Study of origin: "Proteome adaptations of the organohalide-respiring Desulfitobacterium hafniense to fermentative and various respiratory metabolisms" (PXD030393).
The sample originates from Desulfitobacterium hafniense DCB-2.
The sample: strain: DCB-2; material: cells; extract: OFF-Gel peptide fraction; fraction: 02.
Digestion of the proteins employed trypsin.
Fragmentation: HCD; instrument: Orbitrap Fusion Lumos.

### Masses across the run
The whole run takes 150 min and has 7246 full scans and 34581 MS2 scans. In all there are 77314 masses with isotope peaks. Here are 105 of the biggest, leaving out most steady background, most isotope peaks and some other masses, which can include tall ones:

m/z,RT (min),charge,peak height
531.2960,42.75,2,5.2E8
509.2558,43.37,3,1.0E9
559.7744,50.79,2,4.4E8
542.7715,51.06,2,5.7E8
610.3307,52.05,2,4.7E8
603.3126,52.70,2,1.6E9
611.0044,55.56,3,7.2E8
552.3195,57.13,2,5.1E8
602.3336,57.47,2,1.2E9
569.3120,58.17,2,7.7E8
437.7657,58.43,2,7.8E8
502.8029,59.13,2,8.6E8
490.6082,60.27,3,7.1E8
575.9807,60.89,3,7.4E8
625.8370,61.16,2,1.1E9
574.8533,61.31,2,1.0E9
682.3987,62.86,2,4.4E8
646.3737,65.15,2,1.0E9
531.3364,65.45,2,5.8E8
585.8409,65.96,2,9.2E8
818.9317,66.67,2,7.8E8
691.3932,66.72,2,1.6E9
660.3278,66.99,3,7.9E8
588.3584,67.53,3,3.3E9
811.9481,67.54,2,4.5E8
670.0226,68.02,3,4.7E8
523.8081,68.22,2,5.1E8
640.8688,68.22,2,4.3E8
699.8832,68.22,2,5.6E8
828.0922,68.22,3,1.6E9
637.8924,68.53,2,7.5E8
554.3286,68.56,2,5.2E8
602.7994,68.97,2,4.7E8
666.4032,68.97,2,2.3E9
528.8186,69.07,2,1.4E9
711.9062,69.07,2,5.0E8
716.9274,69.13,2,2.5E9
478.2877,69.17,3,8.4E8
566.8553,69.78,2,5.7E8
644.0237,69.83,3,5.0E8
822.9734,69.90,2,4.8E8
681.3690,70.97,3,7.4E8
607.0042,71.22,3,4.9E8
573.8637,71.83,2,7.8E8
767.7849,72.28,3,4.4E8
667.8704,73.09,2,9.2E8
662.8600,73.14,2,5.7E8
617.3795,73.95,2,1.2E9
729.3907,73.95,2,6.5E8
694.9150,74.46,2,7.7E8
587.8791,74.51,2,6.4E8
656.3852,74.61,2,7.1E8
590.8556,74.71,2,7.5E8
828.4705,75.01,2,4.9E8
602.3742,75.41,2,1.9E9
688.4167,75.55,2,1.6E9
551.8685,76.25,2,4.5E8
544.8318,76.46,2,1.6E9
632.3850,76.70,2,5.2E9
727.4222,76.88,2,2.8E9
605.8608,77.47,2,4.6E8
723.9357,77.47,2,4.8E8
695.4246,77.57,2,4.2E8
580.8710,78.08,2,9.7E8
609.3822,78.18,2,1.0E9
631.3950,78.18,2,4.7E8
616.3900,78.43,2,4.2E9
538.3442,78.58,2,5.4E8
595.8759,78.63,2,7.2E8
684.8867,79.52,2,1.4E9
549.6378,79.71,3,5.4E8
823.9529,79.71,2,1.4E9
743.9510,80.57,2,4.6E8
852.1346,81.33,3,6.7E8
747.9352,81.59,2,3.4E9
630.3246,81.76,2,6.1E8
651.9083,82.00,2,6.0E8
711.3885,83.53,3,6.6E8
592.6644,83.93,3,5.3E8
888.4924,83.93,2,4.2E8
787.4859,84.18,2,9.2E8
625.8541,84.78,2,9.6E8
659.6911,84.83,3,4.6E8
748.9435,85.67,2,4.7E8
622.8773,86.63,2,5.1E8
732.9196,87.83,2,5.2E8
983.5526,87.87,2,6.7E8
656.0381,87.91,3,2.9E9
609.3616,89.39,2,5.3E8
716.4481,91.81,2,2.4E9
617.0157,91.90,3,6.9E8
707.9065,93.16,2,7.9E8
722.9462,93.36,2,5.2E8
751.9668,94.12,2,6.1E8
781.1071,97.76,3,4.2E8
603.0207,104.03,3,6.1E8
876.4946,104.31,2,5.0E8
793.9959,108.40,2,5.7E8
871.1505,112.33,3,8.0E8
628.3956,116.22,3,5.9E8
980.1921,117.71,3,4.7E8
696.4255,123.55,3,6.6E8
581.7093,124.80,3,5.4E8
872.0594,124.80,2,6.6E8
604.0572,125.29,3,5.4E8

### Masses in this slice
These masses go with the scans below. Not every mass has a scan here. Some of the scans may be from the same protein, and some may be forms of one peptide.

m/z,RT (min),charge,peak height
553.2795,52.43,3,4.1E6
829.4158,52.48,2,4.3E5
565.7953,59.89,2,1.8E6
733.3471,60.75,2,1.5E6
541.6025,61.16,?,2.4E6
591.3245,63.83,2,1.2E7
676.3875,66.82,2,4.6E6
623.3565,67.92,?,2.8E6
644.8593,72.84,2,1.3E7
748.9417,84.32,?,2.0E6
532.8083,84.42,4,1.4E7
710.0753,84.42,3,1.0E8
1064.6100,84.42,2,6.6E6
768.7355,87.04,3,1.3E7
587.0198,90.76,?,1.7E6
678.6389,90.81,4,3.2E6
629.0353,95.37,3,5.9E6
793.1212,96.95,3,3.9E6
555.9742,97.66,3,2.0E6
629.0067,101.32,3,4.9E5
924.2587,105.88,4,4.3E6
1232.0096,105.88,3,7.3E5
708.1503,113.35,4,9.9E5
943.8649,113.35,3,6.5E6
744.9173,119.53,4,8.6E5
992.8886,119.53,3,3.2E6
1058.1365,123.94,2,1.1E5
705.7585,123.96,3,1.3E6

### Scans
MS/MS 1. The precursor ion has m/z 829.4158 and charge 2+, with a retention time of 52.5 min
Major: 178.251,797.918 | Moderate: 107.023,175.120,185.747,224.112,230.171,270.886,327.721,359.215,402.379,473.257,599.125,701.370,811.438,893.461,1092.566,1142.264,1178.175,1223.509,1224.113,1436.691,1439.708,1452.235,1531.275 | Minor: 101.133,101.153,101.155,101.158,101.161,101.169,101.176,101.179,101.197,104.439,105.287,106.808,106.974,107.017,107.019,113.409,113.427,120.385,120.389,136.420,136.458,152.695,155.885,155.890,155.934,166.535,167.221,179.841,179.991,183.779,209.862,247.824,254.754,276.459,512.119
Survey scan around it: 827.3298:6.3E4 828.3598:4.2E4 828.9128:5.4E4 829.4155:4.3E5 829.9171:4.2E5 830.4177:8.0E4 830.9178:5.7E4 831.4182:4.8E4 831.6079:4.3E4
Candidate sequences:
  [+229.1629]-ENIDHM[+15.9949]GIEQAR: 90%
From: Methyltransferase (Dhaf_3830, B8FRT6)
Matched peaks:
| m/z | ion |
|---|---|
| 175.120 | y1 +R |
| 359.215 | b1 +[+229.1629]-E |
| 473.257 | b2 +N |
| 701.370 | b4 +ID |
| 893.461 | y8-CH4SO |
| 230.171 | cleaved tag |

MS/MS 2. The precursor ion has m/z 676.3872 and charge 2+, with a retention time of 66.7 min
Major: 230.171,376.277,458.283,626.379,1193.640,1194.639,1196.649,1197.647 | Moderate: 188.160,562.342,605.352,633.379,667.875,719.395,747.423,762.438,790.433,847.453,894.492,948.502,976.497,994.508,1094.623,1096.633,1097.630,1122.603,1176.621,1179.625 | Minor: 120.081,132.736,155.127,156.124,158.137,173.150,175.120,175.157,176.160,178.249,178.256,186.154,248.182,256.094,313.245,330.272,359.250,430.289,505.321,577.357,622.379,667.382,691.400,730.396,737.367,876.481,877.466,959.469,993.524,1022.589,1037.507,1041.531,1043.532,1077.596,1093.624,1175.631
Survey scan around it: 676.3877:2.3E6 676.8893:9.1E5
Candidate sequences:
  [+229.1629]-K[+100.0160]FNAGEK[+229.1629]: 90%
From: Elongation factor P (efp, Q24UX6)
Matched peaks:
| m/z | ion |
|---|---|
| 376.277 | y1 +K[+229.1629] |
| 505.321 | y2 +E |
| 562.342 | y3 +G |
| 633.379 | y4 +A |
| 747.423 | y5 +N |
| 894.492 | y6 +F |
| 458.283 | b1 +[+229.1629]-K[+100.0160] |
| 605.352 | b2 +F |
| 719.395 | b3 +N |
| 790.433 | b4 +A |
| 847.453 | b5 +G |
| 976.497 | b6 +E |
| 359.250 | y1-NH3 |
| 730.396 | y5-NH3 |
| 876.481 | y6-H2O |
| 877.466 | y6-NH3 |
| 959.469 | b6-NH3 |
| 430.289 | a1 |
| 577.357 | a2 |
| 691.400 | a3 |
| 762.438 | a4 |
| 948.502 | a6 |
| 667.382 | precursor-H2O++ |
| 667.875 | precursor-NH3++ |
| 120.081 | imm F |
| 230.171 | cleaved tag |

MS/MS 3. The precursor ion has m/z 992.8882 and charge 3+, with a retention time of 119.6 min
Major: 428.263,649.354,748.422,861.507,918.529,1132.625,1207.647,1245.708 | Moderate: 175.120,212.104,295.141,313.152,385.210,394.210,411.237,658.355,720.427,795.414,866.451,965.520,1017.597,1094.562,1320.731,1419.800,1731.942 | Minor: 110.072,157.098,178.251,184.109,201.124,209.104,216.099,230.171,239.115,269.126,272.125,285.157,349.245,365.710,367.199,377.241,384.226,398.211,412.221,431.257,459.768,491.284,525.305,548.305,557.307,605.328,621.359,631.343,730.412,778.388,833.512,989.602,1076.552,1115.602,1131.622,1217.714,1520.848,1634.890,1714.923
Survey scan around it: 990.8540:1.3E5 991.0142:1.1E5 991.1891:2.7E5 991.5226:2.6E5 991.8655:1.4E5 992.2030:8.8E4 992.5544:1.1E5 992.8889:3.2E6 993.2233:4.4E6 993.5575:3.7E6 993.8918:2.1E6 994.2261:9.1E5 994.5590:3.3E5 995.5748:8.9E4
Candidate sequences:
  [+229.1629]-FNGTVIGVDLPNTVILEVAHTEPGVR: 99%
From: Elongation factor P (efp, Q24UX6)
Matched peaks:
| m/z | ion |
|---|---|
| 175.120 | y1 +R |
| 428.263 | y4 +PGV |
| 557.307 | y5 +E |
| 658.355 | y6 +T |
| 795.414 | y7 +H |
| 398.211 | y7++ |
| 866.451 | y8 +A |
| 965.520 | y9 +V |
| 1094.562 | y10 +E |
| 1207.647 | y11 +L |
| 1320.731 | y12 +I |
| 1419.800 | y13 +V |
| 1520.848 | y14 +T |
| 1634.890 | y15 +N |
| 1731.942 | y16 +P |
| 377.241 | b1 +[+229.1629]-F |
| 491.284 | b2 +N |
| 548.305 | b3 +G |
| 649.354 | b4 +T |
| 748.422 | b5 +V |
| 861.507 | b6 +I |
| 918.529 | b7 +G |
| 1017.597 | b8 +V |
| 1132.625 | b9 +D |
| 1245.708 | b10 +L |
| 411.237 | y4-NH3 |
| 778.388 | y7-NH3 |
| 1076.552 | y10-H2O |
| 1714.923 | y16-NH3 |
| 631.343 | b4-H2O |
| 730.412 | b5-H2O |
| 1115.602 | b9-NH3 |
| 349.245 | a1 |
| 621.359 | a4 |
| 720.427 | a5 |
| 833.512 | a6 |
| 989.602 | a8 |
| 1217.714 | a10 |
| 157.098 | internal-GV |
| 184.109 | internal-PN-CO |
| 201.124 | internal-TV |
| 209.104 | internal-AH |
| 212.104 | internal-PN |
| 216.099 | internal-NT |
| 239.115 | internal-HT |
| 272.125 | internal-GVD |
| 295.141 | internal-PNT-H2O |
| 313.152 | internal-PNT |
| 385.210 | internal-IGVD |
| 412.221 | internal-PNTV |
| 525.305 | internal-PNTVI |
| 110.072 | imm H |
| 230.171 | cleaved tag |

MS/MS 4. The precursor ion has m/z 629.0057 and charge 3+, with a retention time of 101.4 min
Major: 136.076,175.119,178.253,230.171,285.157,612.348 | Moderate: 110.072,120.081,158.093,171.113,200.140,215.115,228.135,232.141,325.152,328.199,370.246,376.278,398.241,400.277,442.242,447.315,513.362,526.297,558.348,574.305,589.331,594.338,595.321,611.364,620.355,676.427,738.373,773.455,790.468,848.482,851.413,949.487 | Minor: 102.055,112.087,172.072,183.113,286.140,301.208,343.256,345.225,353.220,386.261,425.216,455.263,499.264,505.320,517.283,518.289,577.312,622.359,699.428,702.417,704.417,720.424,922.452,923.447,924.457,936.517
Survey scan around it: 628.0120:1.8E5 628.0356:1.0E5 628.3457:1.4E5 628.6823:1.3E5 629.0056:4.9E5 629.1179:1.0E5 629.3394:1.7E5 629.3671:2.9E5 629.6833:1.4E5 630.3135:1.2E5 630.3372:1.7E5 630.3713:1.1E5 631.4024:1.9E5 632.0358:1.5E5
Candidate sequences:
  [+229.1629]-AM[+15.9949]TLDTAYALATLER: 85%
  something unlisted: 15%
From: Glycosyltransferase (Dhaf_3859, B8FS87)
Matched peaks:
| m/z | ion |
|---|---|
| 175.119 | y1 +R |
| 589.331 | y5 |
| 702.417 | y6 +L |
| 773.455 | y7 +A |
| 936.517 | y8 +Y |
| 301.208 | b1 +[+229.1629]-A |
| 949.487 | b7 |
| 158.093 | y1-NH3 |
| 102.055 | imm E |
| 112.087 | imm R-NH3 |
| 136.076 | imm Y |
| 230.171 | cleaved tag |

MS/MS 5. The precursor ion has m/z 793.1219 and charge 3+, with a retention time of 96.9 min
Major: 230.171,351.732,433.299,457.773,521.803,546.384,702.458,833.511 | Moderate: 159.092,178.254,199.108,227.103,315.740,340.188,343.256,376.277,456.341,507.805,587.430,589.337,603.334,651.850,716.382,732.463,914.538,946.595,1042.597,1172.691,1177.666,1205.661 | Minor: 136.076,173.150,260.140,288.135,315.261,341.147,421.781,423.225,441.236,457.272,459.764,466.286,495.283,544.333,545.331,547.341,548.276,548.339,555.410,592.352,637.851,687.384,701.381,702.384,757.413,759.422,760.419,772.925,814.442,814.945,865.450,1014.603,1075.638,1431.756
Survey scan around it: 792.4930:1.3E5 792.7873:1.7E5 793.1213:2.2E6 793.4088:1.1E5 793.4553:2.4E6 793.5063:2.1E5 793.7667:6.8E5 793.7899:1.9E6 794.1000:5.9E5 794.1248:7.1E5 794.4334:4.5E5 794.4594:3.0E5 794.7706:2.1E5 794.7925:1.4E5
Candidate sequences:
  [+229.1629]-K[+229.1629]DPDQYPEITWLGK[+229.1629]: 99%
From: SMC domain protein (Dhaf_0103, B8FY67)
Matched peaks:
| m/z | ion |
|---|---|
| 376.277 | y1 +K[+229.1629] |
| 433.299 | y2 +G |
| 546.384 | y3 +L |
| 732.463 | y4 +W |
| 833.511 | y5 +T |
| 946.595 | y6 +I |
| 1075.638 | y7 +E |
| 1172.691 | y8 +P |
| 587.430 | b1 +[+229.1629]-K[+229.1629] |
| 702.458 | b2 +D |
| 351.732 | b2++ |
| 914.538 | b4 +PD |
| 457.773 | b4++ |
| 1042.597 | b5 +Q |
| 521.803 | b5++ |
| 1205.661 | b6 +Y |
| 603.334 | b6++ |
| 1431.756 | b8 +PE |
| 716.382 | b8++ |
| 772.925 | b9++ +I |
| 814.442 | b10-H2O++ |
| 1014.603 | a5 |
| 1177.666 | a6 |
| 199.108 | internal-PE-CO |
| 227.103 | internal-PE |
| 260.140 | internal-TW-CO |
| 288.135 | internal-TW |
| 340.188 | internal-PEI |
| 341.147 | internal-PDQ |
| 441.236 | internal-PEIT |
| 136.076 | imm Y |
| 159.092 | imm W |
| 230.171 | cleaved tag |
| 814.945 | b10-H2O++ iso1 |

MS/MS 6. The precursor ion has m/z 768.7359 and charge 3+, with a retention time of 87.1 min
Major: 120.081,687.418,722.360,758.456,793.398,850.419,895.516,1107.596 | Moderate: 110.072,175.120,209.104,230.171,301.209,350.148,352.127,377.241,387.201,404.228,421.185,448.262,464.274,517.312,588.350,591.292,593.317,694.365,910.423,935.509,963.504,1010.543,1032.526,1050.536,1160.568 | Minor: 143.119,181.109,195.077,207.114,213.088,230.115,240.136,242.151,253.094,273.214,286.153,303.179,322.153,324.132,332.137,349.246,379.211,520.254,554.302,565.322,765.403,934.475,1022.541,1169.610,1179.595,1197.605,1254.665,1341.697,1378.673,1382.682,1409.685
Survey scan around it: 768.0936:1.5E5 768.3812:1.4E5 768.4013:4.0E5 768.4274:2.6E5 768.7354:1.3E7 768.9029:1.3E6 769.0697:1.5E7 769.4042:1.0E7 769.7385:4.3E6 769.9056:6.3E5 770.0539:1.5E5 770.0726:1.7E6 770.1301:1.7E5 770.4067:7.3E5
Candidate sequences:
  [+229.1629]-AYEEAGLSFPDHAVAITQR: 99%
From: Glucose-6-phosphate isomerase (pgi, B8G1G1)
Matched peaks:
| m/z | ion |
|---|---|
| 175.120 | y1 +R |
| 303.179 | y2 +Q |
| 404.228 | y3 +T |
| 517.312 | y4 +I |
| 588.350 | y5 +A |
| 687.418 | y6 +V |
| 758.456 | y7 +A |
| 895.516 | y8 +H |
| 448.262 | y8++ |
| 1010.543 | y9 +D |
| 1107.596 | y10 +P |
| 554.302 | y10++ |
| 1254.665 | y11 +F |
| 1341.697 | y12 +S |
| 301.209 | b1 +[+229.1629]-A |
| 464.274 | b2 +Y |
| 593.317 | b3 +E |
| 722.360 | b4 +E |
| 793.398 | b5 +A |
| 850.419 | b6 +G |
| 963.504 | b7 +L |
| 1050.536 | b8 +S |
| 1197.605 | b9 +F |
| 1409.685 | b11 +PD |
| 286.153 | y2-NH3 |
| 387.201 | y3-NH3 |
| 1032.526 | b8-H2O |
| 1179.595 | b9-H2O |
| 273.214 | a1 |
| 565.322 | a3 |
| 694.365 | a4 |
| 765.403 | a5 |
| 935.509 | a7 |
| 1022.541 | a8 |
| 1169.610 | a9 |
| 181.109 | internal-HA-CO |
| 209.104 | internal-HA |
| 213.088 | internal-PD |
| 230.115 | internal-TQ |
| 242.151 | internal-AGL |
| 253.094 | internal-DH |
| 324.132 | internal-DHA |
| 350.148 | internal-PDH |
| 379.211 | internal-HAVA |
| 421.185 | internal-PDHA |
| 520.254 | internal-PDHAV |
| 591.292 | internal-PDHAVA |
| 110.072 | imm H |
| 120.081 | imm F |
| 230.171 | cleaved tag |

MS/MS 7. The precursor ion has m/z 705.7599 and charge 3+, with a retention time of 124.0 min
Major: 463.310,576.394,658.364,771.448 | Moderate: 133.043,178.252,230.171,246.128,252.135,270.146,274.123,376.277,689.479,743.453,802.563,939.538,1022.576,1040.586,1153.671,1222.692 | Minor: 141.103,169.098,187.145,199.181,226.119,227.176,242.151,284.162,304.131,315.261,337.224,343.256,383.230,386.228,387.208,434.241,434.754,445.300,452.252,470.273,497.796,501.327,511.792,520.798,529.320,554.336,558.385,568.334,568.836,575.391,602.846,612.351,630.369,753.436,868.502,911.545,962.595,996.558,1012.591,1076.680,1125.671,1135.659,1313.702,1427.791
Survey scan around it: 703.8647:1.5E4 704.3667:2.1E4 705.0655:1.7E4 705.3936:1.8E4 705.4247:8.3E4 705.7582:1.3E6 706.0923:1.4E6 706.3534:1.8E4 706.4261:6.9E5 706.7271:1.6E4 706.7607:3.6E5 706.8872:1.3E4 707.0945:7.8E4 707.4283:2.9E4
Candidate sequences:
  [+229.1629]-IGEELPATLC[+57.0215]LIISK[+229.1629]: 99%
From: Glucose-6-phosphate isomerase (pgi, B8G1G1)
Matched peaks:
| m/z | ion |
|---|---|
| 376.277 | y1 +K[+229.1629] |
| 463.310 | y2 +S |
| 576.394 | y3 +I |
| 689.479 | y4 +I |
| 802.563 | y5 +L |
| 962.595 | y6 +C[+57.0215] |
| 343.256 | b1 +[+229.1629]-I |
| 529.320 | b3 +GE |
| 658.364 | b4 +E |
| 771.448 | b5 +L |
| 868.502 | b6 +P |
| 939.538 | b7 +A |
| 1040.586 | b8 +T |
| 1153.671 | b9 +L |
| 1313.702 | b10 +C[+57.0215] |
| 445.300 | y2-H2O |
| 558.385 | y3-H2O |
| 753.436 | b5-H2O |
| 1022.576 | b8-H2O |
| 1135.659 | b9-H2O |
| 315.261 | a1 |
| 501.327 | a3 |
| 630.369 | a4 |
| 743.453 | a5 |
| 911.545 | a7 |
| 1012.591 | a8 |
| 1125.671 | a9 |
| 141.103 | internal-PA-CO |
| 169.098 | internal-PA |
| 199.181 | internal-LI-CO |
| 227.176 | internal-LI |
| 246.128 | internal-LC[+57.0215]-CO |
| 252.135 | internal-PAT-H2O |
| 270.146 | internal-PAT |
| 274.123 | internal-LC[+57.0215] |
| 383.230 | internal-LPAT |
| 387.208 | internal-LC[+57.0215]L |
| 133.043 | imm C(cam) |
| 230.171 | cleaved tag |

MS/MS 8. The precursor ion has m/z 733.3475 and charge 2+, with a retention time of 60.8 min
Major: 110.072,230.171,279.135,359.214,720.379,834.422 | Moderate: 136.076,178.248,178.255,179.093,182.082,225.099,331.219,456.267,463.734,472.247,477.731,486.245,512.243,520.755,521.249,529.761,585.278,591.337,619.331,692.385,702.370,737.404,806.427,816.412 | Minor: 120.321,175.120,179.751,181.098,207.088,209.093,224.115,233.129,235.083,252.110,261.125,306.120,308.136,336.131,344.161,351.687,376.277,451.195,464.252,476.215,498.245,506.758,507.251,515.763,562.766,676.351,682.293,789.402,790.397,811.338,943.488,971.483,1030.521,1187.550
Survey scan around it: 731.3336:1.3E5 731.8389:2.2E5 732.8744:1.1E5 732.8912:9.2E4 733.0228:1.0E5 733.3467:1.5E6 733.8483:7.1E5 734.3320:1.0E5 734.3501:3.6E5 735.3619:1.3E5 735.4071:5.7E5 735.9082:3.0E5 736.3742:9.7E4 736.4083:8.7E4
Candidate sequences:
  [+229.1629]-EPYTNHSEPY: 99%
From: SMC domain protein (Dhaf_0103, B8FY67)
Matched peaks:
| m/z | ion |
|---|---|
| 182.082 | y1 +Y |
| 279.135 | y2 +P |
| 359.214 | b1 +[+229.1629]-E |
| 456.267 | b2 +P |
| 619.331 | b3 +Y |
| 720.379 | b4 +T |
| 834.422 | b5 +N |
| 971.483 | b6 +H |
| 486.245 | b6++ |
| 529.761 | b7++ +S |
| 1187.550 | b8 +E |
| 261.125 | y2-H2O |
| 702.370 | b4-H2O |
| 816.412 | b5-H2O |
| 477.731 | b6-NH3++ |
| 520.755 | b7-H2O++ |
| 521.249 | b7-NH3++ |
| 585.278 | b8-H2O++ |
| 331.219 | a1 |
| 591.337 | a3 |
| 692.385 | a4 |
| 806.427 | a5 |
| 943.488 | a6 |
| 207.088 | internal-HS-H2O |
| 224.115 | internal-NH-CO |
| 225.099 | internal-HS |
| 252.110 | internal-NH |
| 451.195 | internal-HSEP |
| 476.215 | internal-PYTN |
| 110.072 | imm H |
| 136.076 | imm Y |
| 230.171 | cleaved tag |

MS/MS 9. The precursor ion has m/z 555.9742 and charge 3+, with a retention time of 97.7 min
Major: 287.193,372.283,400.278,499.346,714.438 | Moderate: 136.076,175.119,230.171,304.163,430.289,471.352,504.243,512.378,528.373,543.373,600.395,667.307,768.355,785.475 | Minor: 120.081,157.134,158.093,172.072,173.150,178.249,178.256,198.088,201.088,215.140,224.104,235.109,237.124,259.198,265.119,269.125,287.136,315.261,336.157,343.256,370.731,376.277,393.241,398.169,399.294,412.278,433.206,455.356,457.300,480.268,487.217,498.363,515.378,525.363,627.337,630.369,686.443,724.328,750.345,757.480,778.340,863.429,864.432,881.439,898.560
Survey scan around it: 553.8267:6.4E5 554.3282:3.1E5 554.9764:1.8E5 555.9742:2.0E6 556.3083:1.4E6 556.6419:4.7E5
Candidate sequences:
  [+229.1629]-ISLGNALTYAEER: 99%
From: Precorrin-6y C5,15-methyltransferase (Decarboxylating), CbiE subunit (Dhaf_1296, B8G234)
Matched peaks:
| m/z | ion |
|---|---|
| 175.119 | y1 +R |
| 304.163 | y2 +E |
| 433.206 | y3 +E |
| 504.243 | y4 +A |
| 667.307 | y5 +Y |
| 768.355 | y6 +T |
| 881.439 | y7 +L |
| 343.256 | b1 +[+229.1629]-I |
| 430.289 | b2 +S |
| 543.373 | b3 +L |
| 600.395 | b4 +G |
| 714.438 | b5 +N |
| 785.475 | b6 +A |
| 898.560 | b7 +L |
| 158.093 | y1-NH3 |
| 287.136 | y2-NH3 |
| 487.217 | y4-NH3 |
| 750.345 | y6-H2O |
| 863.429 | y7-H2O |
| 412.278 | b2-H2O |
| 525.363 | b3-H2O |
| 315.261 | a1 |
| 515.378 | a3 |
| 686.443 | a5 |
| 757.480 | a6 |
| 336.157 | internal-TYA |
| 136.076 | imm Y |
| 230.171 | cleaved tag |
| 864.432 | y7-H2O iso1 |

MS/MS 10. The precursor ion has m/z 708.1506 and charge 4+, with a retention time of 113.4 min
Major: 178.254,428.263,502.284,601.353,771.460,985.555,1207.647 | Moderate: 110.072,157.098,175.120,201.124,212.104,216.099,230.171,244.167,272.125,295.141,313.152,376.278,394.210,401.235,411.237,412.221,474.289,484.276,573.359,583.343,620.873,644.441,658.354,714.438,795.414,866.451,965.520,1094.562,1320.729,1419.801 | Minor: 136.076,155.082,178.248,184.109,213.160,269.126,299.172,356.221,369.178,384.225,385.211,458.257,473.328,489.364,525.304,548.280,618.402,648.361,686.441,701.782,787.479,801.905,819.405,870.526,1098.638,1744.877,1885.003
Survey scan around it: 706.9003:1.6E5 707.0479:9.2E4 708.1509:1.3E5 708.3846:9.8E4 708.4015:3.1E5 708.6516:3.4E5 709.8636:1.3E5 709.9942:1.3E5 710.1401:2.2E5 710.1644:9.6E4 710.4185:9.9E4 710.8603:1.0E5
Against scan 3, the neutral mass is about 147.07 Da lighter. Shared peaks include that scan's y6, y7, y8, y9, y10, y11, y12 and y13. Shifted by that mass: scan 3's b3 to 401.235 (b2 here), b4 to 502.284 (b3 here), b5 to 601.353 (b4 here), b6 to 714.438 (b5 here), b7 to 771.460 (b6 here).
Candidate sequences:
  [+229.1629]-NGTVIGVDLPNTVILEVAHTEPGVR: 99%
From: Elongation factor P (efp, Q24UX6)
Matched peaks:
| m/z | ion |
|---|---|
| 175.120 | y1 +R |
| 428.263 | y4 +PGV |
| 658.354 | y6 +TE |
| 795.414 | y7 +H |
| 866.451 | y8 +A |
| 965.520 | y9 +V |
| 1094.562 | y10 +E |
| 1207.647 | y11 +L |
| 1320.729 | y12 +I |
| 1419.801 | y13 +V |
| 401.235 | b2 +[+229.1629]-NG |
| 502.284 | b3 +T |
| 601.353 | b4 +V |
| 714.438 | b5 +I |
| 771.460 | b6 +G |
| 870.526 | b7 +V |
| 985.555 | b8 +D |
| 1098.638 | b9 +L |
| 411.237 | y4-NH3 |
| 484.276 | b3-H2O |
| 583.343 | b4-H2O |
| 474.289 | a3 |
| 573.359 | a4 |
| 686.441 | a5 |
| 155.082 | internal-PG |
| 157.098 | internal-GV |
| 184.109 | internal-PN-CO |
| 201.124 | internal-TV |
| 212.104 | internal-PN |
| 213.160 | internal-VI |
| 216.099 | internal-NT |
| 272.125 | internal-GVD |
| 295.141 | internal-PNT-H2O |
| 313.152 | internal-PNT |
| 356.221 | internal-ILE |
| 385.211 | internal-IGVD |
| 412.221 | internal-PNTV |
| 525.304 | internal-PNTVI |
| 110.072 | imm H |
| 230.171 | cleaved tag |

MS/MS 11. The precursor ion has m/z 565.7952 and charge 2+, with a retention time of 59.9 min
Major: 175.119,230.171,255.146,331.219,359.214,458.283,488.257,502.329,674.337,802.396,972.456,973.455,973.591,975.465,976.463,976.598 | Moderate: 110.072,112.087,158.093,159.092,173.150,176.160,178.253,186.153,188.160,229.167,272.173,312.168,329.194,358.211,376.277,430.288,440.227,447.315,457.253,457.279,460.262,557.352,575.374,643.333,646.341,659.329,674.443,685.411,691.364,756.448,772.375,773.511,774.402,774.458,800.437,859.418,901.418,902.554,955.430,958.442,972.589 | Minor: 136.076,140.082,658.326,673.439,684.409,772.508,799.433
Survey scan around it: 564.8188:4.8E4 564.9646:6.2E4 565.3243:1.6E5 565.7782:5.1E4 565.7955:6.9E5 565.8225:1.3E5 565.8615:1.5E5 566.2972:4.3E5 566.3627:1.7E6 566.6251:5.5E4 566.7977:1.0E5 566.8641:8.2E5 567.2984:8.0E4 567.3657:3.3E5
Candidate sequences:
  [+229.1629]-EEWQGPR: 99%
From: Amidohydrolase (Dhaf_2941, B8FYP1)
Matched peaks:
| m/z | ion |
|---|---|
| 175.119 | y1 +R |
| 272.173 | y2 +P |
| 329.194 | y3 +G |
| 457.253 | y4 +Q |
| 643.333 | y5 +W |
| 772.375 | y6 +E |
| 359.214 | b1 +[+229.1629]-E |
| 488.257 | b2 +E |
| 674.337 | b3 +W |
| 802.396 | b4 +Q |
| 859.418 | b5 +G |
| 158.093 | y1-NH3 |
| 255.146 | y2-NH3 |
| 312.168 | y3-NH3 |
| 440.227 | y4-NH3 |
| 331.219 | a1 |
| 460.262 | a2 |
| 646.341 | a3 |
| 774.402 | a4 |
| 112.087 | imm R-NH3 |
| 159.092 | imm W |
| 230.171 | cleaved tag |

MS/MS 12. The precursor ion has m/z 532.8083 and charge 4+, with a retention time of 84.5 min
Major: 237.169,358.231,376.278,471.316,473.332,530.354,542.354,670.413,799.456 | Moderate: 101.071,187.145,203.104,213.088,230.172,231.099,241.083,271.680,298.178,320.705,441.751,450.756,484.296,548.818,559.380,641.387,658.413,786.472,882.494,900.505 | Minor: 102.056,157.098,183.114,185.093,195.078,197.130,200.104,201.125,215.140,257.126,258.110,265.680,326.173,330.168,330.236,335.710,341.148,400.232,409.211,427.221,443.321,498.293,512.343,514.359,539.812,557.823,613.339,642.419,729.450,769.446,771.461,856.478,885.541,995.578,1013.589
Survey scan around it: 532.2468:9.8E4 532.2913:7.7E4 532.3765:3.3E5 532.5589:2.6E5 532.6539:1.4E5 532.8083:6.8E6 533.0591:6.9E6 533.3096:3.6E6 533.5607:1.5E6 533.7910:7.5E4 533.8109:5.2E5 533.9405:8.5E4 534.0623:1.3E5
Candidate sequences:
  [+229.1629]-QLAQETITEVGAQGPK[+229.1629]: 99%
From: GatB/YqeY domain-containing protein (Dhaf_4291, B8FUM6)
Matched peaks:
| m/z | ion |
|---|---|
| 376.278 | y1 +K[+229.1629] |
| 473.332 | y2 +P |
| 237.169 | y2++ |
| 530.354 | y3 +G |
| 265.680 | y3++ |
| 658.413 | y4 +Q |
| 729.450 | y5 +A |
| 786.472 | y6 +G |
| 885.541 | y7 +V |
| 358.231 | b1 +[+229.1629]-Q |
| 471.316 | b2 +L |
| 542.354 | b3 +A |
| 670.413 | b4 +Q |
| 799.456 | b5 +E |
| 900.505 | b6 +T |
| 1013.589 | b7 +I |
| 512.343 | y3-H2O |
| 641.387 | y4-NH3 |
| 769.446 | y6-NH3 |
| 882.494 | b6-H2O |
| 995.578 | b7-H2O |
| 330.236 | a1 |
| 443.321 | a2 |
| 514.359 | a3 |
| 642.419 | a4 |
| 771.461 | a5 |
| 157.098 | internal-VG |
| 187.145 | internal-TI-CO |
| 197.130 | internal-TI-H2O |
| 200.104 | internal-AQ |
| 203.104 | internal-ET-CO |
| 213.088 | internal-ET-H2O |
| 215.140 | internal-TI |
| 231.099 | internal-ET |
| 257.126 | internal-GAQ |
| 258.110 | internal-QE |
| 330.168 | internal-TEV |
| 101.071 | imm Q |
| 102.056 | imm E |
| 230.172 | cleaved tag |

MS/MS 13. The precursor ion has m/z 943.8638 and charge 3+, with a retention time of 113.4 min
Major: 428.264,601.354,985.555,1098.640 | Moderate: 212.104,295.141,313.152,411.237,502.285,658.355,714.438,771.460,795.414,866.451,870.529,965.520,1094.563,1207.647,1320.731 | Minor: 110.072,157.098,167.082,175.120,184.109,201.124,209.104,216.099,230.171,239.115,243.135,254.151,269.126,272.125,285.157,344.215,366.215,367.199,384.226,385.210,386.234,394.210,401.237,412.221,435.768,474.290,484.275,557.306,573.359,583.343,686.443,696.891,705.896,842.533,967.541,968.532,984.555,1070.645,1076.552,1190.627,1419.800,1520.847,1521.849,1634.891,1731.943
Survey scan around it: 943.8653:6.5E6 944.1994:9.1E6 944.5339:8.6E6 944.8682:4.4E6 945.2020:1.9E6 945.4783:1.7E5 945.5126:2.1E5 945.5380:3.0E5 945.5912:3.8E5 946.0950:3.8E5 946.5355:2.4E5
Same neutral mass as scan 10, at another charge and at about the same time. Recurring here: that scan's y6, y7, y8, y9, y10, y11, y12 and y13.
Candidate sequences:
  [+229.1629]-NGTVIGVDLPNTVILEVAHTEPGVR: 99%
From: Elongation factor P (efp, Q24UX6)
Matched peaks:
| m/z | ion |
|---|---|
| 175.120 | y1 +R |
| 428.264 | y4 +PGV |
| 557.306 | y5 +E |
| 658.355 | y6 +T |
| 795.414 | y7 +H |
| 866.451 | y8 +A |
| 965.520 | y9 +V |
| 1094.563 | y10 +E |
| 1207.647 | y11 +L |
| 1320.731 | y12 +I |
| 1419.800 | y13 +V |
| 1520.847 | y14 +T |
| 1634.891 | y15 +N |
| 1731.943 | y16 +P |
| 344.215 | b1 +[+229.1629]-N |
| 401.237 | b2 +G |
| 502.285 | b3 +T |
| 601.354 | b4 +V |
| 714.438 | b5 +I |
| 771.460 | b6 +G |
| 870.529 | b7 +V |
| 985.555 | b8 +D |
| 1098.640 | b9 +L |
| 411.237 | y4-NH3 |
| 1076.552 | y10-H2O |
| 1190.627 | y11-NH3 |
| 484.275 | b3-H2O |
| 583.343 | b4-H2O |
| 967.541 | b8-H2O |
| 968.532 | b8-NH3 |
| 474.290 | a3 |
| 573.359 | a4 |
| 686.443 | a5 |
| 842.533 | a7 |
| 1070.645 | a9 |
| 157.098 | internal-GV |
| 184.109 | internal-PN-CO |
| 201.124 | internal-TV |
| 209.104 | internal-AH |
| 212.104 | internal-PN |
| 216.099 | internal-NT |
| 239.115 | internal-HT |
| 243.135 | internal-LE |
| 254.151 | internal-PGV |
| 272.125 | internal-GVD |
| 295.141 | internal-PNT-H2O |
| 313.152 | internal-PNT |
| 385.210 | internal-IGVD |
| 412.221 | internal-PNTV |
| 110.072 | imm H |
| 230.171 | cleaved tag |
| 1521.849 | y14 iso1 |

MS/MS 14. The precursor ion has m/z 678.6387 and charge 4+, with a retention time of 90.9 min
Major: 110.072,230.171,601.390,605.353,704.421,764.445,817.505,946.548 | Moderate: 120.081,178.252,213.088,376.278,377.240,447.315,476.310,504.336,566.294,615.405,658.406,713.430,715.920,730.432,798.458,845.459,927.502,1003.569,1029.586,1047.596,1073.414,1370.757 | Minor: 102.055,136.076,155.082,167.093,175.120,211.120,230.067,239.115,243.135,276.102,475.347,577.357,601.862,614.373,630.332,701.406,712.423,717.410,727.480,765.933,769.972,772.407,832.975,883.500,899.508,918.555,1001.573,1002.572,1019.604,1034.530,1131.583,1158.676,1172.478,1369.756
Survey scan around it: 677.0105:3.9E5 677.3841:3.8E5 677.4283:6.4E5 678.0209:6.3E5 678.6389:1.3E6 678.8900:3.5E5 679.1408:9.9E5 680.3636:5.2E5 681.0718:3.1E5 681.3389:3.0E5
Candidate sequences:
  [+229.1629]-FVEVLETHPDIK[+229.1629]DEPGAK[+229.1629]: 99%
From: ABC transporter related (Dhaf_2528, B8FUE1)
Matched peaks:
| m/z | ion |
|---|---|
| 376.278 | y1 +K[+229.1629] |
| 447.315 | y2 +A |
| 504.336 | y3 +G |
| 601.390 | y4 +P |
| 730.432 | y5 +E |
| 845.459 | y6 +D |
| 601.862 | y7++ +K[+229.1629] |
| 658.406 | y8++ +I |
| 715.920 | y9++ +D |
| 764.445 | y10++ +P |
| 832.975 | y11++ +H |
| 883.500 | y12++ +T |
| 377.240 | b1 +[+229.1629]-F |
| 476.310 | b2 +V |
| 605.353 | b3 +E |
| 704.421 | b4 +V |
| 817.505 | b5 +L |
| 946.548 | b6 +E |
| 1047.596 | b7 +T |
| 712.423 | y5-H2O |
| 1029.586 | b7-H2O |
| 577.357 | a3 |
| 918.555 | a6 |
| 1019.604 | a7 |
| 155.082 | internal-PG |
| 211.120 | internal-TH-CO |
| 213.088 | internal-PD |
| 239.115 | internal-TH |
| 243.135 | internal-LE |
| 701.406 | internal-DIK[+229.1629]D |
| 798.458 | internal-PDIK[+229.1629]D |
| 927.502 | internal-PDIK[+229.1629]DE |
| 102.055 | imm E |
| 110.072 | imm H |
| 120.081 | imm F |
| 230.171 | cleaved tag |

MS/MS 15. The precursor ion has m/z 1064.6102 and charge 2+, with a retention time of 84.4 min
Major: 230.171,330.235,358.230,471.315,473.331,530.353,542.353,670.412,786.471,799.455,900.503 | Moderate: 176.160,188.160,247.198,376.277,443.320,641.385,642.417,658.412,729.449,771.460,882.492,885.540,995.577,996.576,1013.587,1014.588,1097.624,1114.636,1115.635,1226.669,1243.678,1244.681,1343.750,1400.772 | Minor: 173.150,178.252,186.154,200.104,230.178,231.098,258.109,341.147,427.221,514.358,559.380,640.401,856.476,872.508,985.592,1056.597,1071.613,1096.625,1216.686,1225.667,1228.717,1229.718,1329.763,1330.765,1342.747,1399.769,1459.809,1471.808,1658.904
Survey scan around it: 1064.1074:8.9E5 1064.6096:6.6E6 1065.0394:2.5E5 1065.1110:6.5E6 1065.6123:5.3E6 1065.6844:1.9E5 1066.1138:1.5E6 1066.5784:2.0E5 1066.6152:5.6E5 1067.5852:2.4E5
The same neutral mass as scan 12, in a different charge state and at about the same time. Recurring here: scan 12's b7, y1, y2, y3, y4, y5, y6 and y7.
Candidate sequences:
  [+229.1629]-QLAQETITEVGAQGPK[+229.1629]: 99%
From: GatB/YqeY domain-containing protein (Dhaf_4291, B8FUM6)
Matched peaks:
| m/z | ion |
|---|---|
| 376.277 | y1 +K[+229.1629] |
| 473.331 | y2 +P |
| 530.353 | y3 +G |
| 658.412 | y4 +Q |
| 729.449 | y5 +A |
| 786.471 | y6 +G |
| 885.540 | y7 +V |
| 1014.588 | y8 +E |
| 1115.635 | y9 +T |
| 1228.717 | y10 +I |
| 1329.763 | y11 +T |
| 358.230 | b1 +[+229.1629]-Q |
| 471.315 | b2 +L |
| 542.353 | b3 +A |
| 670.412 | b4 +Q |
| 799.455 | b5 +E |
| 900.503 | b6 +T |
| 1013.587 | b7 +I |
| 1114.636 | b8 +T |
| 1243.678 | b9 +E |
| 1342.747 | b10 +V |
| 1399.769 | b11 +G |
| 640.401 | y4-H2O |
| 641.385 | y4-NH3 |
| 996.576 | y8-H2O |
| 882.492 | b6-H2O |
| 995.577 | b7-H2O |
| 1096.625 | b8-H2O |
| 1225.667 | b9-H2O |
| 330.235 | a1 |
| 443.320 | a2 |
| 514.358 | a3 |
| 642.417 | a4 |
| 771.460 | a5 |
| 872.508 | a6 |
| 985.592 | a7 |
| 200.104 | internal-AQ |
| 231.098 | internal-ET |
| 258.109 | internal-QE |
| 230.171 | cleaved tag |
| 1097.624 | b8-H2O iso1 |
| 1229.718 | y10 iso1 |
| 1244.681 | b9 iso1 |
| 1343.750 | b10 iso1 |

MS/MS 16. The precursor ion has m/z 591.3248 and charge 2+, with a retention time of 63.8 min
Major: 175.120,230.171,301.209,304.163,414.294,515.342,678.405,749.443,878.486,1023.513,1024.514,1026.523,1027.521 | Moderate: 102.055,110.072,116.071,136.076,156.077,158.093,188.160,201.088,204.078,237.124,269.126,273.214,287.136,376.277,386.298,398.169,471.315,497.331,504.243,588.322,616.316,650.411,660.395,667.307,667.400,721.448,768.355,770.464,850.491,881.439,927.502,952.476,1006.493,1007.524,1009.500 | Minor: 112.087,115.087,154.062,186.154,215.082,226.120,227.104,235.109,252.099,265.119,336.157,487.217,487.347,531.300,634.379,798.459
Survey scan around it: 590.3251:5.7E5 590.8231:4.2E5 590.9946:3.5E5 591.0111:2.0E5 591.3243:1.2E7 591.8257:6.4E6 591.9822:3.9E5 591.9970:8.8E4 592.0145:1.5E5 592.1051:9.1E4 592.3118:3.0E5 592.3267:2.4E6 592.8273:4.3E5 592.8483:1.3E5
Compared with scan 9, this peptide measures about 484.27 Da lighter. The peaks in common include that scan's y1, y2, y4, y5, y6 and y7. Moved by the same mass: scan 9's b6 to 301.209 (b1 here), b7 to 414.294 (b2 here).
Candidate sequences:
  [+229.1629]-ALTYAEER: 99%
From: Precorrin-6y C5,15-methyltransferase (Decarboxylating), CbiE subunit (Dhaf_1296, B8G234)
Matched peaks:
| m/z | ion |
|---|---|
| 175.120 | y1 +R |
| 304.163 | y2 +E |
| 504.243 | y4 +AE |
| 667.307 | y5 +Y |
| 768.355 | y6 +T |
| 881.439 | y7 +L |
| 301.209 | b1 +[+229.1629]-A |
| 414.294 | b2 +L |
| 515.342 | b3 +T |
| 678.405 | b4 +Y |
| 749.443 | b5 +A |
| 878.486 | b6 +E |
| 1007.524 | b7 +E |
| 158.093 | y1-NH3 |
| 287.136 | y2-NH3 |
| 487.217 | y4-NH3 |
| 497.331 | b3-H2O |
| 660.395 | b4-H2O |
| 273.214 | a1 |
| 386.298 | a2 |
| 487.347 | a3 |
| 650.411 | a4 |
| 721.448 | a5 |
| 850.491 | a6 |
| 201.088 | internal-AE |
| 235.109 | internal-YA |
| 237.124 | internal-TY-CO |
| 265.119 | internal-TY |
| 336.157 | internal-TYA |
| 102.055 | imm E |
| 112.087 | imm R-NH3 |
| 136.076 | imm Y |
| 230.171 | cleaved tag |

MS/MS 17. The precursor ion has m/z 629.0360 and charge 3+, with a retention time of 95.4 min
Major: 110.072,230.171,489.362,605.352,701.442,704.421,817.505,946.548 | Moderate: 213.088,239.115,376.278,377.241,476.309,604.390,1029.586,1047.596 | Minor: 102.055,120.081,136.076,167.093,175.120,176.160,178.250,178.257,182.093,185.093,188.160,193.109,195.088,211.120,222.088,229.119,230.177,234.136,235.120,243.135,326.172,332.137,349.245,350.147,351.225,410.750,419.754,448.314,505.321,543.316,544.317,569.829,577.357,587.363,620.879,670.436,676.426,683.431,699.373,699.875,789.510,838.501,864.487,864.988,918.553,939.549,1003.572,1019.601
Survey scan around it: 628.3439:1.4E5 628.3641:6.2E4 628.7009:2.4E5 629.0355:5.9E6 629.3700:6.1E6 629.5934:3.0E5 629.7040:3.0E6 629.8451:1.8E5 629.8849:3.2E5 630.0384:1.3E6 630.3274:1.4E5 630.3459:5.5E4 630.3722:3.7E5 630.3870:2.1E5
Relative to scan 14, the neutral mass is about 826.44 Da lighter. Recurring here: that scan's b1, b2, b3, b4, b5, b6, b7 and y1. Moved by the same mass, divided by the ion's charge: that scan's y10++ to 351.225 (y4++ here), y11++ to 419.754 (y5++ here).
Candidate sequences:
  [+229.1629]-FVEVLETHPDIK[+229.1629]: 99%
From: ABC transporter related (Dhaf_2528, B8FUE1)
Matched peaks:
| m/z | ion |
|---|---|
| 376.278 | y1 +K[+229.1629] |
| 489.362 | y2 +I |
| 604.390 | y3 +D |
| 701.442 | y4 +P |
| 351.225 | y4++ |
| 838.501 | y5 +H |
| 419.754 | y5++ |
| 939.549 | y6 +T |
| 377.241 | b1 +[+229.1629]-F |
| 476.309 | b2 +V |
| 605.352 | b3 +E |
| 704.421 | b4 +V |
| 817.505 | b5 +L |
| 946.548 | b6 +E |
| 1047.596 | b7 +T |
| 587.363 | y3-NH3 |
| 683.431 | y4-H2O |
| 410.750 | y5-H2O++ |
| 1029.586 | b7-H2O |
| 349.245 | a1 |
| 448.314 | a2 |
| 577.357 | a3 |
| 676.426 | a4 |
| 789.510 | a5 |
| 918.553 | a6 |
| 1019.601 | a7 |
| 185.093 | internal-PD-CO |
| 211.120 | internal-TH-CO |
| 213.088 | internal-PD |
| 229.119 | internal-VE |
| 235.120 | internal-HP |
| 239.115 | internal-TH |
| 243.135 | internal-LE |
| 326.172 | internal-PDI |
| 350.147 | internal-HPD |
| 102.055 | imm E |
| 110.072 | imm H |
| 120.081 | imm F |
| 230.171 | cleaved tag |

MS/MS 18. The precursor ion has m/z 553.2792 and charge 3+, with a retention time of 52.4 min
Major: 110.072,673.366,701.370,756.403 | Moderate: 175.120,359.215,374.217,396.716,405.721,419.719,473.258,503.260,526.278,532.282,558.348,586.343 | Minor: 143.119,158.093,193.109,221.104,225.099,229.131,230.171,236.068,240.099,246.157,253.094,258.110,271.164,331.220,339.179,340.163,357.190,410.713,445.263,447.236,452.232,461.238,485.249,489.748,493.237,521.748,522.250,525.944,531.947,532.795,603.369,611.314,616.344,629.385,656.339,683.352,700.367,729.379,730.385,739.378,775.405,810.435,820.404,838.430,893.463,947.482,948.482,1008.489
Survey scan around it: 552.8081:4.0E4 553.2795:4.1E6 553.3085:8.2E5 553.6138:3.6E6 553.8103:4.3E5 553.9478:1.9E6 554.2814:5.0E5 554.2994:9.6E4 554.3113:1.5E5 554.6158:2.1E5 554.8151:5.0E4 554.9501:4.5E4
The same neutral mass as scan 1, in a different charge state and at about the same time. Shared peaks include scan 1's b1, b2, b4 and y1.
Candidate sequences:
  [+229.1629]-ENIDHM[+15.9949]GIEQAR: 99%
From: Methyltransferase (Dhaf_3830, B8FRT6)
Matched peaks:
| m/z | ion |
|---|---|
| 175.120 | y1 +R |
| 246.157 | y2 +A |
| 374.217 | y3 +Q |
| 503.260 | y4 +E |
| 616.344 | y5 +I |
| 673.366 | y6 +G |
| 820.404 | y7 +M[+15.9949] |
| 359.215 | b1 +[+229.1629]-E |
| 473.258 | b2 +N |
| 586.343 | b3 +I |
| 701.370 | b4 +D |
| 838.430 | b5 +H |
| 419.719 | b5++ |
| 493.237 | b6++ +M[+15.9949] |
| 521.748 | b7++ +G |
| 158.093 | y1-NH3 |
| 229.131 | y2-NH3 |
| 357.190 | y3-NH3 |
| 485.249 | y4-H2O |
| 656.339 | y6-NH3 |
| 756.403 | y7-CH4SO |
| 893.463 | y8-CH4SO |
| 1008.489 | y9-CH4SO |
| 410.713 | b5-H2O++ |
| 331.220 | a1 |
| 445.263 | a2 |
| 558.348 | a3 |
| 810.435 | a5 |
| 531.947 | precursor-CH4SO+++ |
| 225.099 | internal-DH-CO |
| 240.099 | internal-EQ-H2O |
| 253.094 | internal-DH |
| 258.110 | internal-EQ |
| 110.072 | imm H |
| 230.171 | cleaved tag |
| 522.250 | b7++ iso1 |

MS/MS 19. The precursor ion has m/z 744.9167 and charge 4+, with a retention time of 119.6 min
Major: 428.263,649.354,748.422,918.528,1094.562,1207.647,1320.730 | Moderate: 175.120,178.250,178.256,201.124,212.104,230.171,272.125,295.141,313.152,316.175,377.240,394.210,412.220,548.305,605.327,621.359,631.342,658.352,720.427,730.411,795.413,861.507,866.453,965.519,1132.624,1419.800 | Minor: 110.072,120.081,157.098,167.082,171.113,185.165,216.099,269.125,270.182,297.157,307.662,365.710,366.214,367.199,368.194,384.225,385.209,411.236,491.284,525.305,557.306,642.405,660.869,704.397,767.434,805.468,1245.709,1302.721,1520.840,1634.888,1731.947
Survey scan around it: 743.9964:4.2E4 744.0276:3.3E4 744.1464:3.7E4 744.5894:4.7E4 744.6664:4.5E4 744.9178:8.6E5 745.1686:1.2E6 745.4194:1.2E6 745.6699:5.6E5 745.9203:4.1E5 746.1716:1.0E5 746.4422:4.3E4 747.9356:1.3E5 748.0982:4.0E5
The same neutral mass as scan 3, at another charge and at about the same time. The peaks in common include scan 3's y9, y10, y11, y12, y13, y14, y15 and y16.
Candidate sequences:
  [+229.1629]-FNGTVIGVDLPNTVILEVAHTEPGVR: 99%
From: Elongation factor P (efp, Q24UX6)
Matched peaks:
| m/z | ion |
|---|---|
| 175.120 | y1 +R |
| 428.263 | y4 +PGV |
| 557.306 | y5 +E |
| 658.352 | y6 +T |
| 795.413 | y7 +H |
| 866.453 | y8 +A |
| 965.519 | y9 +V |
| 1094.562 | y10 +E |
| 1207.647 | y11 +L |
| 1320.730 | y12 +I |
| 660.869 | y12++ |
| 1419.800 | y13 +V |
| 1520.840 | y14 +T |
| 1634.888 | y15 +N |
| 1731.947 | y16 +P |
| 377.240 | b1 +[+229.1629]-F |
| 491.284 | b2 +N |
| 548.305 | b3 +G |
| 649.354 | b4 +T |
| 748.422 | b5 +V |
| 861.507 | b6 +I |
| 918.528 | b7 +G |
| 1132.624 | b9 +VD |
| 1245.709 | b10 +L |
| 411.236 | y4-NH3 |
| 1302.721 | y12-H2O |
| 631.342 | b4-H2O |
| 730.411 | b5-H2O |
| 621.359 | a4 |
| 720.427 | a5 |
| 157.098 | internal-GV |
| 171.113 | internal-IG |
| 201.124 | internal-TV |
| 212.104 | internal-PN |
| 216.099 | internal-NT |
| 270.182 | internal-VIG |
| 272.125 | internal-GVD |
| 295.141 | internal-PNT-H2O |
| 313.152 | internal-PNT |
| 385.209 | internal-IGVD |
| 412.220 | internal-PNTV |
| 525.305 | internal-PNTVI |
| 110.072 | imm H |
| 120.081 | imm F |
| 230.171 | cleaved tag |

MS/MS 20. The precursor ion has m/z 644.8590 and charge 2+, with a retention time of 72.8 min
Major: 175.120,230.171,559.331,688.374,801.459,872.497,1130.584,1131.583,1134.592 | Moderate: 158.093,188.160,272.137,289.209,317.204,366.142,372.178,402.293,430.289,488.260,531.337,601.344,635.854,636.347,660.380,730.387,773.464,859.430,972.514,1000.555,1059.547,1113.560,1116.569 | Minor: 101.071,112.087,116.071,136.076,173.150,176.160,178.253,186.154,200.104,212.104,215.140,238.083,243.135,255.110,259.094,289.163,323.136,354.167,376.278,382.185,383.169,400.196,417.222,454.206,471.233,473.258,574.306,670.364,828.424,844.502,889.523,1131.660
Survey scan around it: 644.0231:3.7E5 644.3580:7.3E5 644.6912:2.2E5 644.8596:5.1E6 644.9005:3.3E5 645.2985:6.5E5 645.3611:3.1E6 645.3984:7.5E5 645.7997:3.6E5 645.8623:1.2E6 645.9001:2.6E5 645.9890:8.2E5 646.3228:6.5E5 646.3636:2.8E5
Candidate sequences:
  [+229.1629]-SLEELAQNR: 99%
From: ABC transporter related (Dhaf_2528, B8FUE1)
Matched peaks:
| m/z | ion |
|---|---|
| 175.120 | y1 +R |
| 289.163 | y2 +N |
| 417.222 | y3 +Q |
| 488.260 | y4 +A |
| 601.344 | y5 +L |
| 730.387 | y6 +E |
| 859.430 | y7 +E |
| 972.514 | y8 +L |
| 317.204 | b1 +[+229.1629]-S |
| 430.289 | b2 +L |
| 559.331 | b3 +E |
| 688.374 | b4 +E |
| 801.459 | b5 +L |
| 872.497 | b6 +A |
| 1000.555 | b7 +Q |
| 158.093 | y1-NH3 |
| 272.137 | y2-NH3 |
| 400.196 | y3-NH3 |
| 471.233 | y4-NH3 |
| 670.364 | b4-H2O |
| 289.209 | a1 |
| 402.293 | a2 |
| 531.337 | a3 |
| 660.380 | a4 |
| 773.464 | a5 |
| 844.502 | a6 |
| 635.854 | precursor-H2O++ |
| 636.347 | precursor-NH3++ |
| 200.104 | internal-AQ |
| 215.140 | internal-LE-CO |
| 243.135 | internal-LE |
| 259.094 | internal-EE |
| 354.167 | internal-LEE-H2O |
| 372.178 | internal-LEE |
| 101.071 | imm Q |
| 112.087 | imm R-NH3 |
| 230.171 | cleaved tag |

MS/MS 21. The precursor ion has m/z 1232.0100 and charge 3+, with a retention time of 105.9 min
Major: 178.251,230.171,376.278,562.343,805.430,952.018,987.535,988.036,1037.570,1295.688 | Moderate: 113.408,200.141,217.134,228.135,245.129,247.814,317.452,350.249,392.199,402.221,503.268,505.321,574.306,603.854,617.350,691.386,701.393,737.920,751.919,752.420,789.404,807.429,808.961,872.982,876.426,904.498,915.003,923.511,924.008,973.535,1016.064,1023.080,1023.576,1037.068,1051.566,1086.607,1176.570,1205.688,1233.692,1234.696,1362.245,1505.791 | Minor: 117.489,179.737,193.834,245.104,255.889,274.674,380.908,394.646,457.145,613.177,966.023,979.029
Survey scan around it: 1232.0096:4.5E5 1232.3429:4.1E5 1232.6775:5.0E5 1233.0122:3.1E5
Candidate sequences:
  [+229.1629]-GDTATGGSK[+229.1629]PATLETGAVVQVPFFVNEGEK[+229.1629]: 99%
From: Elongation factor P (efp, Q24UX6)
Matched peaks:
| m/z | ion |
|---|---|
| 376.278 | y1 +K[+229.1629] |
| 505.321 | y2 +E |
| 562.343 | y3 +G |
| 691.386 | y4 +E |
| 805.430 | y5 +N |
| 904.498 | y6 +V |
| 1051.566 | y7 +F |
| 1295.688 | y9 +PF |
| 402.221 | b2 +[+229.1629]-GD |
| 503.268 | b3 +T |
| 574.306 | b4 +A |
| 789.404 | b7 +TGG |
| 876.426 | b8 +S |
| 1233.692 | b9 +K[+229.1629] |
| 617.350 | b9++ |
| 701.393 | b11++ +PA |
| 751.919 | b12++ +T |
| 872.982 | b14++ +LE |
| 923.511 | b15++ +T |
| 952.018 | b16++ +G |
| 987.535 | b17++ +A |
| 1037.068 | b18++ +V |
| 1086.607 | b19++ +V |
| 1505.791 | y11-NH3 |
| 979.029 | b17-NH3++ |
| 1205.688 | a9 |
| 200.141 | internal-VQ-CO |
| 217.134 | internal-PF-CO |
| 228.135 | internal-VQ |
| 245.129 | internal-PF |
| 392.199 | internal-PFF |
| 230.171 | cleaved tag |
| 752.420 | b12++ iso1 |
| 924.008 | b15++ iso1 |
| 988.036 | b17++ iso1 |
| 1037.570 | b18++ iso1 |
| 1234.696 | b9 iso1 |

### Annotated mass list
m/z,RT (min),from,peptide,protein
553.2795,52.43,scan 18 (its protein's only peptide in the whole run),[+229.1629]-ENIDHM[+15.9949]GIEQAR,Methyltransferase (B8FRT6) (rests on one peptide)
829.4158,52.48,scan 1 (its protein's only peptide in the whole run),[+229.1629]-ENIDHM[+15.9949]GIEQAR,Methyltransferase (B8FRT6) (rests on one peptide)
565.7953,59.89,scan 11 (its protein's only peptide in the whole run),[+229.1629]-EEWQGPR,Amidohydrolase (B8FYP1) (rests on one peptide)
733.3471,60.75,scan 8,[+229.1629]-EPYTNHSEPY,SMC domain protein (B8FY67)
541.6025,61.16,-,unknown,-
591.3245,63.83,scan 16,[+229.1629]-ALTYAEER,"Precorrin-6y C5,15-methyltransferase (Decarboxylating), CbiE subunit (B8G234)"
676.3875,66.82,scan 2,[+229.1629]-K[+100.0160]FNAGEK[+229.1629],efp
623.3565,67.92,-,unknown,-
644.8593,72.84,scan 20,[+229.1629]-SLEELAQNR,ABC transporter related (B8FUE1)
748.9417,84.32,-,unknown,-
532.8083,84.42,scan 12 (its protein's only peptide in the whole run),[+229.1629]-QLAQETITEVGAQGPK[+229.1629],GatB/YqeY domain-containing protein (B8FUM6) (rests on one peptide)
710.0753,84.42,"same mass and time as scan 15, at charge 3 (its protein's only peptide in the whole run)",[+229.1629]-QLAQETITEVGAQGPK[+229.1629],GatB/YqeY domain-containing protein (B8FUM6) (rests on one peptide)
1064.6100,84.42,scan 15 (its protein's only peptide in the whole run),[+229.1629]-QLAQETITEVGAQGPK[+229.1629],GatB/YqeY domain-containing protein (B8FUM6) (rests on one peptide)
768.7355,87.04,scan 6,[+229.1629]-AYEEAGLSFPDHAVAITQR,pgi
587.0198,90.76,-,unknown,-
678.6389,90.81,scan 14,[+229.1629]-FVEVLETHPDIK[+229.1629]DEPGAK[+229.1629],ABC transporter related (B8FUE1)
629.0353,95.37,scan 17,[+229.1629]-FVEVLETHPDIK[+229.1629],ABC transporter related (B8FUE1)
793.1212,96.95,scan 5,[+229.1629]-K[+229.1629]DPDQYPEITWLGK[+229.1629],SMC domain protein (B8FY67)
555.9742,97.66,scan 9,[+229.1629]-ISLGNALTYAEER,"Precorrin-6y C5,15-methyltransferase (Decarboxylating), CbiE subunit (B8G234)"
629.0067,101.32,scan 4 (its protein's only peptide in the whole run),[+229.1629]-AM[+15.9949]TLDTAYALATLER,Glycosyltransferase (B8FS87) (rests on one peptide)
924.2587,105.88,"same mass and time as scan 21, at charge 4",[+229.1629]-GDTATGGSK[+229.1629]PATLETGAVVQVPFFVNEGEK[+229.1629],efp
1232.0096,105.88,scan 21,[+229.1629]-GDTATGGSK[+229.1629]PATLETGAVVQVPFFVNEGEK[+229.1629],efp
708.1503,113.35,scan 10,[+229.1629]-NGTVIGVDLPNTVILEVAHTEPGVR,efp
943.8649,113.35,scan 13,[+229.1629]-NGTVIGVDLPNTVILEVAHTEPGVR,efp
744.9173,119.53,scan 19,[+229.1629]-FNGTVIGVDLPNTVILEVAHTEPGVR,efp
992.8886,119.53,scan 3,[+229.1629]-FNGTVIGVDLPNTVILEVAHTEPGVR,efp
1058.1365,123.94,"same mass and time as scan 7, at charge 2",[+229.1629]-IGEELPATLC[+57.0215]LIISK[+229.1629],pgi
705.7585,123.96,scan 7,[+229.1629]-IGEELPATLC[+57.0215]LIISK[+229.1629],pgi

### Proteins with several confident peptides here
- Scans 2, 3, 10, 13, 19 and 21: 4 peptides of Elongation factor P (efp, Q24UX6). These scans cover residues 53-59 and 116-171 of its 185 residues.
- Scans 5 and 8: 2 peptides of SMC domain protein (Dhaf_0103, B8FY67). These scans cover residues 124-133 and 171-184 of its 395 residues.
- Scans 6 and 7: 2 peptides of Glucose-6-phosphate isomerase (pgi, B8G1G1). These scans cover residues 163-177 and 194-212 of its 533 residues.
- Scans 9 and 16: 2 peptides of Precorrin-6y C5,15-methyltransferase (Decarboxylating), CbiE subunit (Dhaf_1296, B8G234). These scans cover residues 214-226 of its 455 residues.
- Scans 14, 17 and 20: 3 peptides of ABC transporter related (Dhaf_2528, B8FUE1). These scans cover residues 312-329 and 517-525 of its 580 residues.